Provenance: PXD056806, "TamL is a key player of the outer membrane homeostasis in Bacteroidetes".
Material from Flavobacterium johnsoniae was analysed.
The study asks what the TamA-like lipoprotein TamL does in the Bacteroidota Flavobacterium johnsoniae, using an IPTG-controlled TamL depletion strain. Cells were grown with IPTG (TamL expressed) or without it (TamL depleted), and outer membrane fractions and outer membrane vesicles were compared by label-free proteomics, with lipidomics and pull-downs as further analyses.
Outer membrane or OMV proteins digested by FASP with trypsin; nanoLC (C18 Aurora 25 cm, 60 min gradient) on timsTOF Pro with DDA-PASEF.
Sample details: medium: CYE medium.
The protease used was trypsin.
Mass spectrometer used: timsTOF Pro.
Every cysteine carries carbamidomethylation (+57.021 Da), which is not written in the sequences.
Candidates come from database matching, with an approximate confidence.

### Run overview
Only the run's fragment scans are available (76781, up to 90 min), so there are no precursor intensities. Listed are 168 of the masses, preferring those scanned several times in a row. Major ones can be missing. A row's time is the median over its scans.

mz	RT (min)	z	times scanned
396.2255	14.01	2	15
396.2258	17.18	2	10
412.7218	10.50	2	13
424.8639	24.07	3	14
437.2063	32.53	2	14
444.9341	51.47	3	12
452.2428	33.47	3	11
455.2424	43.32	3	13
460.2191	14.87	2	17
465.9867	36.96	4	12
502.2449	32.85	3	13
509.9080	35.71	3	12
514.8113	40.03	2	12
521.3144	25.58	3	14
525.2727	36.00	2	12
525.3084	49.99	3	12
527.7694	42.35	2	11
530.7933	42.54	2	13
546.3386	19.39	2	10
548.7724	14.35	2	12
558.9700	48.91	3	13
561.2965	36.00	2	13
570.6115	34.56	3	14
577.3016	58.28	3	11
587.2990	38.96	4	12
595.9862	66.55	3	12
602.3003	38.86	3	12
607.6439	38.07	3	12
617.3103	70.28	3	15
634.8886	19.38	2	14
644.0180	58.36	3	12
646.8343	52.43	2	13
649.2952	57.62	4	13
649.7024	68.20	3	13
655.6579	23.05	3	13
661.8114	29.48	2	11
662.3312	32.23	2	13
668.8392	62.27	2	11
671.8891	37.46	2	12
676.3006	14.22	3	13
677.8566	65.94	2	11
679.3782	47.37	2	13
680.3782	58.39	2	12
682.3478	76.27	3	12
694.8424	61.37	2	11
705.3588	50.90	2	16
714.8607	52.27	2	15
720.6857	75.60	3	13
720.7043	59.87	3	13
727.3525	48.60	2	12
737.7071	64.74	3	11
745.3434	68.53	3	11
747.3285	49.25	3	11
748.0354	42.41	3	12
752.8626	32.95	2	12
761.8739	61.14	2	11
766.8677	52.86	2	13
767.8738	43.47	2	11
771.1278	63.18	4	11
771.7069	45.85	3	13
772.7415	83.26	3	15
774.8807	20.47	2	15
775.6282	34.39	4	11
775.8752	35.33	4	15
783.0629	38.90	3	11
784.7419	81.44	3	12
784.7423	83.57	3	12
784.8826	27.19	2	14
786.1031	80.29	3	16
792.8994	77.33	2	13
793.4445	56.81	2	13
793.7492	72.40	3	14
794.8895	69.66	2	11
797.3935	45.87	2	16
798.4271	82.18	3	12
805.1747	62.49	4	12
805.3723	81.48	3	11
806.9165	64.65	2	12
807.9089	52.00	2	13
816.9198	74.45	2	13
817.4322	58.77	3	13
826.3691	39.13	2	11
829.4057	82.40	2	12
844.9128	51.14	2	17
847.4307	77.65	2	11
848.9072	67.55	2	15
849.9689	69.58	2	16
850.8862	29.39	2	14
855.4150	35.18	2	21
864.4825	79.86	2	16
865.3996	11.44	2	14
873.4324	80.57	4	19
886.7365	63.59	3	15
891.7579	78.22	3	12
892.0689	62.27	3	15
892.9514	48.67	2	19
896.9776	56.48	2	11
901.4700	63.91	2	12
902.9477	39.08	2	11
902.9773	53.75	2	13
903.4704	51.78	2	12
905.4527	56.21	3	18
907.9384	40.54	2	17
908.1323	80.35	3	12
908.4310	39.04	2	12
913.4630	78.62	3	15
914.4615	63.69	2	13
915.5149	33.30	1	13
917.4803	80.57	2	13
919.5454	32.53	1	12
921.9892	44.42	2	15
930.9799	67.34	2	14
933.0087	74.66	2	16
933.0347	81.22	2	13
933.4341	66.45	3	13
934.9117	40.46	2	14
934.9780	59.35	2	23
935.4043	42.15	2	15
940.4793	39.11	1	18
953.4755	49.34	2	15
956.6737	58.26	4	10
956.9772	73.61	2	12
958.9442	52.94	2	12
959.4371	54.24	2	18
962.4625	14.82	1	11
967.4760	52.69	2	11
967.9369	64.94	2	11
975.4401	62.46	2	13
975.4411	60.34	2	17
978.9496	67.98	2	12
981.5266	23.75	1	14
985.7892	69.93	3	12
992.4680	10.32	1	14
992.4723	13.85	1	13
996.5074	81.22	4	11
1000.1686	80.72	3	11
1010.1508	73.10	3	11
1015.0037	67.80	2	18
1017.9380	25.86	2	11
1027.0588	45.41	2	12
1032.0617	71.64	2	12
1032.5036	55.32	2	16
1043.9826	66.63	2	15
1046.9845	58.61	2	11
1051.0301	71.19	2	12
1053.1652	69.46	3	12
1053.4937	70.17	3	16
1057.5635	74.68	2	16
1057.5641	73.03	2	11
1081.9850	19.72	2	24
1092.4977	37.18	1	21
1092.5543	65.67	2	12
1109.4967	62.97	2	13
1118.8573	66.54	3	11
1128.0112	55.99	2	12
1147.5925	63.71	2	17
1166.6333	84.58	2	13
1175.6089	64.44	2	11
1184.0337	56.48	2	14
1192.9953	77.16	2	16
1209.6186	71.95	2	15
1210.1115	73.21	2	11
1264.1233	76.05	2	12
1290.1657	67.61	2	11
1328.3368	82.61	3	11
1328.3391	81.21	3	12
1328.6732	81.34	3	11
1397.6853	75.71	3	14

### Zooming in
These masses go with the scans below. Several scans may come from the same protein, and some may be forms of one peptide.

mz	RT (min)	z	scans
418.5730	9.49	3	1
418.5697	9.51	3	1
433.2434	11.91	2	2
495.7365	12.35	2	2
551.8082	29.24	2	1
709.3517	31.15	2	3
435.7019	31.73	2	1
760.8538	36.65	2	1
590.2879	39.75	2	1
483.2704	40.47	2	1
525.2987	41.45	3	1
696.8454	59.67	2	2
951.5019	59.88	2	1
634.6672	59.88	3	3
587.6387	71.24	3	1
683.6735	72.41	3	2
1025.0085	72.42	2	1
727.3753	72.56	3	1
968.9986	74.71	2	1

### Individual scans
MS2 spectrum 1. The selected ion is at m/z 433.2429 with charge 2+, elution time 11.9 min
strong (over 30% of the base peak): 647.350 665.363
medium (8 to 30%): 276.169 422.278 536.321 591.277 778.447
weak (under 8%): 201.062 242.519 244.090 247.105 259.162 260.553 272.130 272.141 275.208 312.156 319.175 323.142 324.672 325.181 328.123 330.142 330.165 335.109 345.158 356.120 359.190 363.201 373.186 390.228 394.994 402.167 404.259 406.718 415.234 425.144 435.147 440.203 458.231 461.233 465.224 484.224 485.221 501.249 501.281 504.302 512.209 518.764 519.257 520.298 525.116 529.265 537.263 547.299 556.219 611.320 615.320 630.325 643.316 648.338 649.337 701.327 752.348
Assignments: 275.208 y2; 276.169 FK internal; 312.156 b3-H2O; 324.672 y5-NH3²⁺; 330.165 b3; 422.278 y3; 519.257 ENFK internal; 536.321 y4; 591.277 b5; 647.350 y5-H2O; 648.338 y5-NH3; 665.363 y5; 778.447 y6
Proposed peptide: SLENFKK
Certainty: very strong
Alternatives: none
Protein: Phosphoglycerate kinase (pgk, A0A1M6PP41)

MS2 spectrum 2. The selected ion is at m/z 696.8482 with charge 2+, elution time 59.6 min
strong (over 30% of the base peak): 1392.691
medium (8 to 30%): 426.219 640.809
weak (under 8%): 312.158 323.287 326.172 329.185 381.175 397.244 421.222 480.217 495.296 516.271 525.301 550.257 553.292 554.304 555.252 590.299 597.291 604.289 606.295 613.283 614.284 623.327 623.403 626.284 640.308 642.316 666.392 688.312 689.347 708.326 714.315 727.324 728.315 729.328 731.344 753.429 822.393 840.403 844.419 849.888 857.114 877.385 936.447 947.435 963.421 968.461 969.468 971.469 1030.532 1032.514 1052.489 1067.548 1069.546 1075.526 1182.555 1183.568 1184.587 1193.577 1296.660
Assignments: 326.172 b3; 525.301 a5; 553.292 b5; 613.283 y5; 640.308 y11²⁺; 666.392 b6; 727.324 y6; 822.393 y7-H2O; 840.403 y7; 968.461 y8; 1067.548 y9; 1182.555 y10; 1183.568 y10+i; 1392.691 p
Proposed peptide: LPDVQLNGMYSR
Certainty: strong
Alternatives: none
Protein: Outer membrane efflux protein (Fjoh_1353, A5FK84)

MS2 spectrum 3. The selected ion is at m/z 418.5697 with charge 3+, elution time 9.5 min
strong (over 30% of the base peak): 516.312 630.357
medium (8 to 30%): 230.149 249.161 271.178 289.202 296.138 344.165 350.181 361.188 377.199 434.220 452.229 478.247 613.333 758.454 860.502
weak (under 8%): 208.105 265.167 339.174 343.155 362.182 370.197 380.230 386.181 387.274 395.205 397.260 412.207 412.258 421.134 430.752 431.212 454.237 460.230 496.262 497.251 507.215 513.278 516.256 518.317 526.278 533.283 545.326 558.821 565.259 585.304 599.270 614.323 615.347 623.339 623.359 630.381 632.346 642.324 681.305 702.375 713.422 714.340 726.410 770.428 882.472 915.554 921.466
Assignments: 230.149 TK internal; 271.178 y2-NH3; 296.138 b3; 361.188 b7-NH3²⁺; 377.199 b4-H2O; 387.274 y3; 395.205 b4; 434.220 b8²⁺; 478.247 b5-H2O; 516.312 y4; 558.821 y10²⁺; 613.333 y5-NH3; 630.357 y5; 758.454 y6
Proposed peptide: HGTVTKNEVIR
Certainty: very strong
Alternatives: none
Protein: Outer membrane efflux protein (Fjoh_1353, A5FK84)

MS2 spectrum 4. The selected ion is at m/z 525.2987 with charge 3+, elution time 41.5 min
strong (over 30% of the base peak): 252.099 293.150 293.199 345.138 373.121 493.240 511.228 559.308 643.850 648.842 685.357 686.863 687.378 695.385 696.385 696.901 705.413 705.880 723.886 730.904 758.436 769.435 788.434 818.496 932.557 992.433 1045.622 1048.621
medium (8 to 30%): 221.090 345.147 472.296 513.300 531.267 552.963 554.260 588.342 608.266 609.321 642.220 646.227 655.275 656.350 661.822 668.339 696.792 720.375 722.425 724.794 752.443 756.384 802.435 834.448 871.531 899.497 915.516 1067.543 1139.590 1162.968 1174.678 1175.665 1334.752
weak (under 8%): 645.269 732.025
Assignments: 345.138 SQE internal; 648.842 b12-H2O²⁺; 686.863 y12-NH3²⁺; 695.385 y12²⁺; 705.413 y6; 705.880 b13-NH3²⁺; 730.904 y13²⁺; 756.384 b7; 818.496 y7; 915.516 y8-NH3; 932.557 y8; 1045.622 y9; 1174.678 y10
Proposed peptide: IASQELNISKTELK
Certainty: very strong
Alternatives: none
Protein: Outer membrane efflux protein (Fjoh_1353, A5FK84)

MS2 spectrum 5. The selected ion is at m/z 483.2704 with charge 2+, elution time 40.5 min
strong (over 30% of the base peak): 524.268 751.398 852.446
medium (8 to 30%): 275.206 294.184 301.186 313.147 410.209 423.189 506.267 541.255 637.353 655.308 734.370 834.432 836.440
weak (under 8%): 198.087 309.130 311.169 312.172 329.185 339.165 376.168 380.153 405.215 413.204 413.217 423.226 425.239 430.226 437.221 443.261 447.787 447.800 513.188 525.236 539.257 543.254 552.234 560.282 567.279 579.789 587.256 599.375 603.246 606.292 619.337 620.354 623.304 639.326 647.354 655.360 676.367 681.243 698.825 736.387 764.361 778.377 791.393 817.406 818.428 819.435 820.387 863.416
Assignments: 294.184 y2; 301.186 a3; 311.169 b3-H2O; 329.185 b3; 405.215 y3-H2O; 423.226 y3; 425.239 b4-NH3; 506.267 y4-H2O; 524.268 y4; 619.337 y5-H2O; 637.353 y5; 734.370 y6-NH3; 751.398 y6; 819.435 b7; 834.432 y7-H2O; 852.446 y7
Proposed peptide: ITNITEFK
Certainty: very strong
Alternatives: none
Protein: Outer membrane efflux protein (Fjoh_1353, A5FK84)

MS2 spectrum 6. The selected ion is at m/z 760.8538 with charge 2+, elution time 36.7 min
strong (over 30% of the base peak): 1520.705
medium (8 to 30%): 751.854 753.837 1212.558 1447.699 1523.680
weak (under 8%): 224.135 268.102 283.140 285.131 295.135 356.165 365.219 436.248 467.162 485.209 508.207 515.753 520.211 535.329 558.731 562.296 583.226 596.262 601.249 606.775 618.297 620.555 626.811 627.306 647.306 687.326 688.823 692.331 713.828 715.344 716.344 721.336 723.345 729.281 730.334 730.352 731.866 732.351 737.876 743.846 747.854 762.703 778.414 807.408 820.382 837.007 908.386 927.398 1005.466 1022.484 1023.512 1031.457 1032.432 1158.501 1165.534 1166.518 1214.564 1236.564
Assignments: 285.131 b2; 356.165 b3; 365.219 y3; 436.248 y4; 485.209 b4; 535.329 y5; 687.326 y13²⁺; 751.854 p-H2O²⁺; 778.414 y8; 1165.534 y11; 1236.564 y12
Proposed peptide: FHAEEEAGDVAFAK
Certainty: very strong
Alternatives: none
Protein: Phosphoglycerate kinase (pgk, A0A1M6PP41)

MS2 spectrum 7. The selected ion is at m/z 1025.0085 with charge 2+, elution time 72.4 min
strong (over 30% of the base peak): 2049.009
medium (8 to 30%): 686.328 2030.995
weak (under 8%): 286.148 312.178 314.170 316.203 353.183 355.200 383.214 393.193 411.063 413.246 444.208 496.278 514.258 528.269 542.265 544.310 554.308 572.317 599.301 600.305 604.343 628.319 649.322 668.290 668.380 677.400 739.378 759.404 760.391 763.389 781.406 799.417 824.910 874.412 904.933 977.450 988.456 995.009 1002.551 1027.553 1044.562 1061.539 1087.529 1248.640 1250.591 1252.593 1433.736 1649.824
Assignments: 312.178 y2; 314.170 b3; 383.214 y3; 496.278 b5-H2O; 686.328 b7; 781.406 b8-H2O; 799.417 b8; 824.910 y15²⁺; 874.412 y8; 988.456 y9; 1061.539 b10; 1087.529 y10; 1250.591 y11; 2049.009 p
Proposed peptide: ELASLGDIYVNDAFGTAHR
Certainty: very strong
Alternatives: none
Protein: Phosphoglycerate kinase (pgk, A0A1M6PP41)

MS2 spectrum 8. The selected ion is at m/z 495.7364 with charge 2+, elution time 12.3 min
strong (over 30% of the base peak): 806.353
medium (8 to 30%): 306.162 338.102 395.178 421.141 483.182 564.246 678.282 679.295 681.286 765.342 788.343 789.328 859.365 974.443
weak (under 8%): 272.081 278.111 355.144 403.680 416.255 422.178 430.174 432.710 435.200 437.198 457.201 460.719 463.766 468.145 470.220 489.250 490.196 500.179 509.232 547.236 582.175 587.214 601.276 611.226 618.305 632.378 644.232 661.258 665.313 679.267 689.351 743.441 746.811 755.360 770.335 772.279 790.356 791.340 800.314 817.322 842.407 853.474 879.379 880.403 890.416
Assignments: 306.162 y2; 403.680 y6²⁺; 435.200 y3; 564.246 y4; 661.258 y5-NH3; 678.282 y5; 788.343 y6-H2O; 789.328 y6-NH3; 806.353 y6
Proposed peptide: ALQNEEMR
Certainty: very strong
Alternatives: none
Protein: Outer membrane efflux protein (Fjoh_1353, A5FK84)

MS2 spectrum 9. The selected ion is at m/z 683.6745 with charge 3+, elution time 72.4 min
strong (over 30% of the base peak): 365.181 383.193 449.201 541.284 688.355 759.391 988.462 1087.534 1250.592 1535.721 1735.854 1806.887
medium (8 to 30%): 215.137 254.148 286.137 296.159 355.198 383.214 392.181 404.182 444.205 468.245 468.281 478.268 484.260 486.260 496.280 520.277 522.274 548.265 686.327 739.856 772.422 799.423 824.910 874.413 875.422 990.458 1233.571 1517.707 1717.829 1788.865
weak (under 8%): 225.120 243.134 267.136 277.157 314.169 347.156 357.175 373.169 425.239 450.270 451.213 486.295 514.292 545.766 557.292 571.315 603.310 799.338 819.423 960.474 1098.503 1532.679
The same neutral mass as scan 7, in a different charge state and at about the same time. The peaks in common include scan 7's b7, b8, y3, y8, y9, y10, y11 and y15²⁺.
Assignments: 215.137 a2; 225.120 b2-H2O; 243.134 b2; 277.157 IY internal; 296.159 b3-H2O; 314.169 b3; 373.169 SLGD internal; 383.193 b4-H2O; 383.214 y3; 392.181 DIY internal; 449.201 GDIY internal; 484.260 y4; 486.295 a5; 496.280 b5-H2O; 514.292 b5; 541.284 y5; 571.315 b6; 686.327 b7; 688.355 y6; 739.856 y13²⁺; 759.391 y7; 799.423 b8; 824.910 y15²⁺; 874.413 y8; 960.474 y18²⁺; 988.462 y9; 1087.534 y10; 1233.571 y11-NH3; 1250.592 y11; 1517.707 y14-H2O; 1535.721 y14; 1717.829 y16-H2O; 1735.854 y16; 1788.865 y17-H2O; 1806.887 y17
Proposed peptide: ELASLGDIYVNDAFGTAHR
Certainty: very strong
Alternatives: none
Protein: Phosphoglycerate kinase (pgk, A0A1M6PP41)

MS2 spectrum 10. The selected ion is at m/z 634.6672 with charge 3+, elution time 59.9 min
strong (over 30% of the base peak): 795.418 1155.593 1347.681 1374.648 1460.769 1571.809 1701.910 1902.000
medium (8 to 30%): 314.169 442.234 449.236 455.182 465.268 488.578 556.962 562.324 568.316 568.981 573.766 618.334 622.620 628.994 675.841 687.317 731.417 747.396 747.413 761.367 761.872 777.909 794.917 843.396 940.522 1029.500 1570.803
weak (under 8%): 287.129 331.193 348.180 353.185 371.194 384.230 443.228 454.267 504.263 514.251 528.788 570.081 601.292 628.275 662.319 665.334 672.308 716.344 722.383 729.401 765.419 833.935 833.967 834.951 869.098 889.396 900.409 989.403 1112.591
Assignments: 314.169 b3; 353.185 ELQ-H2O internal; 371.194 ELQ internal; 442.234 b4; 449.236 y4; 562.324 y5; 628.994 p-NH3³⁺; 662.319 b12-NH3²⁺; 665.334 y12-H2O²⁺; 722.383 y13-NH3²⁺; 729.401 y7-H2O; 747.396 y7; 777.909 b14²⁺; 794.917 y14²⁺; 1155.593 b10; 1347.681 y12; 1460.769 y13; 1570.803 y14-H2O; 1571.809 y14-NH3; 1701.910 y15; 1902.000 p
Proposed peptide: AELQLSDRELNALTNSK
Certainty: very strong
Alternatives: none
Protein: Outer membrane efflux protein (Fjoh_1353, A5FK84)

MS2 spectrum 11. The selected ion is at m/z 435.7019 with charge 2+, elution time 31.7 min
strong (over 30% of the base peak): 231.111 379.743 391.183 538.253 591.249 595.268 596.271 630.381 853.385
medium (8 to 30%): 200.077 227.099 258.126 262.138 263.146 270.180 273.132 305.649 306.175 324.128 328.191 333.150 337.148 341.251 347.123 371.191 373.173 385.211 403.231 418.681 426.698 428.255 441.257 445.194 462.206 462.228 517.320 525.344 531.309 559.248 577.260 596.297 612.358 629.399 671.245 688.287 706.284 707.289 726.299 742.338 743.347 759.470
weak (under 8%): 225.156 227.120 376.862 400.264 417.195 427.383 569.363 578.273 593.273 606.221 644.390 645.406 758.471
Assignments: 258.126 b2-H2O; 262.138 y2; 333.150 b3; 373.173 y3-H2O; 391.183 y3; 426.698 p-H2O²⁺; 462.206 b4-H2O; 538.253 y4; 577.260 y5-H2O; 591.249 b5-H2O; 595.268 y5; 706.284 b6-H2O; 742.338 y6
Proposed peptide: QFGFEDK
Certainty: very strong
Alternatives: none
Protein: Phosphoglycerate kinase (pgk, A0A1M6PP41)
Likely interfering peptide: LKVDIVGK, 2+, precursor 436.28. Ions: 341.251 b3; 531.309 y5; 569.363 b5; 630.381 y6; 758.471 y7

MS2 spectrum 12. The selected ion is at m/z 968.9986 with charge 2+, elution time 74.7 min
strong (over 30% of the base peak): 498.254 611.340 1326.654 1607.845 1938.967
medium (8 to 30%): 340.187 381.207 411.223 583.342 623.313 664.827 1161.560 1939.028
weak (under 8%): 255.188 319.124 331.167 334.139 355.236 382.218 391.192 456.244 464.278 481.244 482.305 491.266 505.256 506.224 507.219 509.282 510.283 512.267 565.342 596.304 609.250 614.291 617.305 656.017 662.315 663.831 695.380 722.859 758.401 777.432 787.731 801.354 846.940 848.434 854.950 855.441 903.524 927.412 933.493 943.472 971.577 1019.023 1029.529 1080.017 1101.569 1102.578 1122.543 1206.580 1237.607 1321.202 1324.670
Assignments: 340.187 IPE internal; 411.223 AIPE internal; 498.254 b5; 506.224 YEVN internal; 583.342 a6; 596.304 y5; 611.340 b6; 663.831 y11²⁺; 695.380 y6; 854.950 y15²⁺; 1326.654 y11; 1607.845 y14
Proposed peptide: EVTPAIPEIYEVNSTFK
Certainty: strong
Alternatives: none
Protein: Outer membrane efflux protein (Fjoh_1353, A5FK84)

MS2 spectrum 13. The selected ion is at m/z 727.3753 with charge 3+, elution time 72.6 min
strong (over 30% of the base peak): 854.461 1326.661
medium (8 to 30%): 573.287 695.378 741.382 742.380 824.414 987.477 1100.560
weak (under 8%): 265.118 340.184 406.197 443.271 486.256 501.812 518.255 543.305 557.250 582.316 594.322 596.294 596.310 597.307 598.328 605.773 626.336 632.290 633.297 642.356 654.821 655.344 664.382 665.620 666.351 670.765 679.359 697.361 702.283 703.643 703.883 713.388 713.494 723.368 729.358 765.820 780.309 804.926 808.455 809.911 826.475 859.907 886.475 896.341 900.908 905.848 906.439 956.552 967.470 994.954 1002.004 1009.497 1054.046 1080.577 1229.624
Compared with scan 12, this peptide measures about 243.12 Da heavier. Shared peaks include that scan's y5, y6 and y11. Shifted by that mass: that scan's b5 to 741.382 (b7 here), b6 to 854.461 (b8 here).
Assignments: 406.197 EIY internal; 573.287 b5; 596.310 y5; 632.290 PEIYE internal; 654.821 y11-H2O²⁺; 695.378 y6; 713.388 a7; 723.368 b7-H2O; 741.382 b7; 824.414 y7; 854.461 b8; 987.477 y8; 1080.577 b10; 1100.560 y9; 1229.624 y10; 1326.661 y11
Proposed peptide: DKEVTPAIPEIYEVNSTFK
Certainty: very strong
Alternatives: none
Protein: Outer membrane efflux protein (Fjoh_1353, A5FK84)

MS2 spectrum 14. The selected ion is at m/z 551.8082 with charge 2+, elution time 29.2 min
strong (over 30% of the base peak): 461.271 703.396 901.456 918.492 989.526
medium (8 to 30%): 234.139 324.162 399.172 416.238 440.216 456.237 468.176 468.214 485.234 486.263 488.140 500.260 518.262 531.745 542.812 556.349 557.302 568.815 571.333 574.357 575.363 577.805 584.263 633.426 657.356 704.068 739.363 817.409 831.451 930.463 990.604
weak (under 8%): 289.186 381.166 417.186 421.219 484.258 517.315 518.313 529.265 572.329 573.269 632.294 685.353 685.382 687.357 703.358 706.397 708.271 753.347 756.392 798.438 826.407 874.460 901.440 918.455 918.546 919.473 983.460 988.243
Against scan 4, this peptide measures about 471.27 Da lighter. Shared peaks include that scan's b7. Shifted by that mass: scan 4's y9 to 574.357 (y5 here), y10 to 703.396 (y6 here).
Assignments: 416.238 y7²⁺; 461.271 y4; 485.234 QELN internal; 486.263 y9-H2O²⁺; 529.265 b5; 542.812 p-H2O²⁺; 556.349 y5-H2O; 574.357 y5; 685.382 y6-H2O; 703.396 y6; 739.363 b7-NH3; 756.392 b7; 831.451 y7; 901.456 y8-NH3; 918.492 y8; 989.526 y9
Proposed peptide: IASQELNISK
Certainty: very strong
Alternatives: none
Protein: Outer membrane efflux protein (Fjoh_1353, A5FK84)

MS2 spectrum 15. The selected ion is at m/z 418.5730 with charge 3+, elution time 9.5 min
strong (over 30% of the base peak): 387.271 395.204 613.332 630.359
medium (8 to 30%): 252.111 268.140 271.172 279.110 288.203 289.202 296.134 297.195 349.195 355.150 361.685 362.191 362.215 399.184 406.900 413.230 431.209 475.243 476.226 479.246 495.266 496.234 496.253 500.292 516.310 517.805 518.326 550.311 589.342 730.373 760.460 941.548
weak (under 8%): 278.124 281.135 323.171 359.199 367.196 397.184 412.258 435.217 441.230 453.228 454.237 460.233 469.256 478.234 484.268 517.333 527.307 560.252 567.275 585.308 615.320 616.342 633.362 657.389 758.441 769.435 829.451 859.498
Same precursor as scan 3 and at about the same time. Recurring here: scan 3's b3, b4, y3, y4, y5 and y6.
Assignments: 268.140 a3; 271.172 y2-NH3; 278.124 b3-H2O; 288.203 y2; 296.134 b3; 387.271 y3; 395.204 b4; 475.243 b9-NH3²⁺; 478.234 b5-H2O; 496.253 b5; 516.310 y4; 550.311 y10-NH3²⁺; 613.332 y5-NH3; 630.359 y5; 758.441 y6; 859.498 y7; 941.548 y8-NH3
Proposed peptide: HGTVTKNEVIR
Certainty: very strong
Alternatives: none
Protein: Outer membrane efflux protein (Fjoh_1353, A5FK84)

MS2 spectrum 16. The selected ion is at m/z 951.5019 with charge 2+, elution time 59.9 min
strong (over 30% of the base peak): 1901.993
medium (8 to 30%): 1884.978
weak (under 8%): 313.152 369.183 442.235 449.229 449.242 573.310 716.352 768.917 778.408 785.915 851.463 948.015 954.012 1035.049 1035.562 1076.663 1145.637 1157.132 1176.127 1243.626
Assignments: 442.235 b4; 449.229 y4; 573.310 y10²⁺; 768.917 b14-H2O²⁺; 785.915 y14-H2O²⁺; 851.463 y15²⁺; 1145.637 y10; 1243.626 y11-NH3; 1901.993 p
Proposed peptide: AELQLSDRELNALTNSK
Certainty: strong
Alternatives: none
Protein: Outer membrane efflux protein (Fjoh_1353, A5FK84)

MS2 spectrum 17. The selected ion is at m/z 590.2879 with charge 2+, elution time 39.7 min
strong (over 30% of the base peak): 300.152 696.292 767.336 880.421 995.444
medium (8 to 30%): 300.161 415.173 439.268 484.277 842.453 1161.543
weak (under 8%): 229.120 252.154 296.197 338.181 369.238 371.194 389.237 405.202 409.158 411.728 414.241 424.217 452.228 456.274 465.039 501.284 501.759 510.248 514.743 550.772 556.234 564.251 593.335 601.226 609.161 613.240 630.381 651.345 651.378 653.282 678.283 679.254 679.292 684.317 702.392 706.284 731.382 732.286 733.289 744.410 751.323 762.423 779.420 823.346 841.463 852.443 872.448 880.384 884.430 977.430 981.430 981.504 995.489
Assignments: 229.120 LD internal; 300.152 b3; 338.181 y2; 452.228 y3; 484.277 b5; 564.251 y4-NH3; 678.283 y5-H2O; 696.292 y5; 767.336 y6; 880.421 y7; 977.430 y8-H2O; 995.444 y8
Proposed peptide: ALDLADENYR
Certainty: very strong
Alternatives: none
Protein: Outer membrane efflux protein (Fjoh_1353, A5FK84)

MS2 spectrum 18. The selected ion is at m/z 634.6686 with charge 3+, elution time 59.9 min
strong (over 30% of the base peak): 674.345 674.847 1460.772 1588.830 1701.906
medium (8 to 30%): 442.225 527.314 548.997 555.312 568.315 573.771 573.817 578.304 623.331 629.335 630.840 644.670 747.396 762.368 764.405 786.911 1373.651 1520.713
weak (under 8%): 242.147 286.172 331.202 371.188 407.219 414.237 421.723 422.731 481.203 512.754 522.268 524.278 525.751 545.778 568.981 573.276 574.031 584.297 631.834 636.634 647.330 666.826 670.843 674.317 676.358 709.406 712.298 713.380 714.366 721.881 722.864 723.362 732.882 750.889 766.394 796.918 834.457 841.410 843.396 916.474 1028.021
Same precursor as scan 10 and at about the same time. Shared peaks include scan 10's b4, y7, y13 and y15.
Assignments: 286.172 a3; 414.237 a4; 442.225 b4; 512.754 b9-H2O²⁺; 527.314 a5; 555.312 b5; 578.304 b10²⁺; 630.840 y11²⁺; 670.843 b12²⁺; 674.345 y12²⁺; 674.847 y12²⁺+i; 721.881 y13-H2O²⁺; 747.396 y7; 1460.772 y13; 1588.830 y14; 1701.906 y15
Proposed peptide: AELQLSDRELNALTNSK
Certainty: strong
Alternatives: none
Protein: Outer membrane efflux protein (Fjoh_1353, A5FK84)

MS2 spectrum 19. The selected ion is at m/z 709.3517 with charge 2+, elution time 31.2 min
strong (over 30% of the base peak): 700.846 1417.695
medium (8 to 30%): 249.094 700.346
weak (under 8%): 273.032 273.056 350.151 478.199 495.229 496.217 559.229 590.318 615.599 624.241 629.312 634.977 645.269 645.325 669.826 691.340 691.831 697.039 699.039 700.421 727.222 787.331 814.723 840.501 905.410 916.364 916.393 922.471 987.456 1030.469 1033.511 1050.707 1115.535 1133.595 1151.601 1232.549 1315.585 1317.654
Assignments: 249.094 b2-H2O; 350.151 b3-H2O; 478.199 b4-H2O; 496.217 b4; 700.346 p-H2O²⁺; 700.846 p-NH3²⁺; 787.331 b6; 916.393 b7; 922.471 y7; 1033.511 y8-NH3; 1133.595 y9-H2O; 1151.601 y9; 1417.695 p
Proposed peptide: EHTQYQEILEK
Certainty: strong
Alternatives: none
Protein: Outer membrane efflux protein (Fjoh_1353, A5FK84)

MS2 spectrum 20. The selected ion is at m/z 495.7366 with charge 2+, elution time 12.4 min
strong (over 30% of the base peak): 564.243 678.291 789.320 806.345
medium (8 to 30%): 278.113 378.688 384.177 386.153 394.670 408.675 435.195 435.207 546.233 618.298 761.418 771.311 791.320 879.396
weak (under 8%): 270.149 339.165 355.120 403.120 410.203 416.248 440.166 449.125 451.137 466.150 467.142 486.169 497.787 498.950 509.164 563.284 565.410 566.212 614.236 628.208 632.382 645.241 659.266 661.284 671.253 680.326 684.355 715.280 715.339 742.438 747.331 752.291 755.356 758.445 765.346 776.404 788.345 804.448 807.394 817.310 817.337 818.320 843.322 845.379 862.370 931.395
Same precursor as scan 8 and at about the same time. Recurring here: that scan's y3, y4, y5 and y6.
Assignments: 394.670 y6-H2O²⁺; 410.203 b4-NH3; 435.207 y3; 546.233 y4-H2O; 564.243 y4; 678.291 y5; 788.345 y6-H2O; 789.320 y6-NH3; 806.345 y6
Proposed peptide: ALQNEEMR
Certainty: very strong
Alternatives: none
Protein: Outer membrane efflux protein (Fjoh_1353, A5FK84)

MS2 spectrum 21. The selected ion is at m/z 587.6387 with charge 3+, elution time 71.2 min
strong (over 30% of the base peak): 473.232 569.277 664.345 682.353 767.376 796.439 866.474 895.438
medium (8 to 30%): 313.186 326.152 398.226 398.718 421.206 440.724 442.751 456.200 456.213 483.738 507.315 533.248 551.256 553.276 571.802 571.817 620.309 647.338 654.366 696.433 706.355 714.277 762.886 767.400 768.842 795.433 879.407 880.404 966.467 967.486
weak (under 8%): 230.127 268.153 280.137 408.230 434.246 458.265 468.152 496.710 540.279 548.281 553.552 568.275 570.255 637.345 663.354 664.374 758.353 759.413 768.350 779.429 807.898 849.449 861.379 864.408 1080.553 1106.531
Assignments: 280.137 b3; 313.186 IAQ internal; 398.226 b8²⁺; 456.213 y4-NH3; 473.232 y4; 483.738 y8²⁺; 540.279 y9²⁺; 551.256 b6-H2O; 569.277 b6; 620.309 y5; 647.338 y11²⁺; 664.345 b7-H2O; 682.353 b7; 767.376 y6; 795.433 b8; 807.898 b15²⁺; 866.474 b9; 895.438 y7; 966.467 y8
Proposed peptide: AHASTTIIAQFFPNDK
Certainty: very strong
Alternatives: none
Protein: Phosphoglycerate kinase (pgk, A0A1M6PP41)

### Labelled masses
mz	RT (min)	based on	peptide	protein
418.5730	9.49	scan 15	HGTVTKNEVIR	Outer membrane efflux protein (A5FK84)
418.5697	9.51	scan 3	HGTVTKNEVIR	Outer membrane efflux protein (A5FK84)
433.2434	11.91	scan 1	SLENFKK	pgk
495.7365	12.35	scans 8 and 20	ALQNEEMR	Outer membrane efflux protein (A5FK84)
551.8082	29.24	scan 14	IASQELNISK	Outer membrane efflux protein (A5FK84)
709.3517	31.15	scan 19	EHTQYQEILEK	Outer membrane efflux protein (A5FK84)
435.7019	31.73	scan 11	QFGFEDK	pgk
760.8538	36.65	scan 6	FHAEEEAGDVAFAK	pgk
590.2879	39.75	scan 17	ALDLADENYR	Outer membrane efflux protein (A5FK84)
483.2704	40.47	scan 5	ITNITEFK	Outer membrane efflux protein (A5FK84)
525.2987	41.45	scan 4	IASQELNISKTELK	Outer membrane efflux protein (A5FK84)
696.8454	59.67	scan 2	LPDVQLNGMYSR	Outer membrane efflux protein (A5FK84)
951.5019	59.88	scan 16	AELQLSDRELNALTNSK	Outer membrane efflux protein (A5FK84)
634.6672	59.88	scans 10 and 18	AELQLSDRELNALTNSK	Outer membrane efflux protein (A5FK84)
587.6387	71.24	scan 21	AHASTTIIAQFFPNDK	pgk
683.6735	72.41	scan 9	ELASLGDIYVNDAFGTAHR	pgk
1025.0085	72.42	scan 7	ELASLGDIYVNDAFGTAHR	pgk
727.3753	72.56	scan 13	DKEVTPAIPEIYEVNSTFK	Outer membrane efflux protein (A5FK84)
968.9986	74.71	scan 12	EVTPAIPEIYEVNSTFK	Outer membrane efflux protein (A5FK84)

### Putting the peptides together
- Scans 1, 6, 7, 9, 11 and 21: 5 peptides of Phosphoglycerate kinase (pgk, A0A1M6PP41). These scans cover residues 117-165, 299-305 and 361-367 of its 395 residues.
- Scans 2, 3, 4, 5, 8, 10, 12, 13, 14, 15, 16, 17, 18, 19 and 20: 11 peptides of Outer membrane efflux protein (Fjoh_1353, A5FK84). These scans cover residues 75-94, 101-119, 194-221, 266-287, 371-381 and 388-397 of its 451 residues.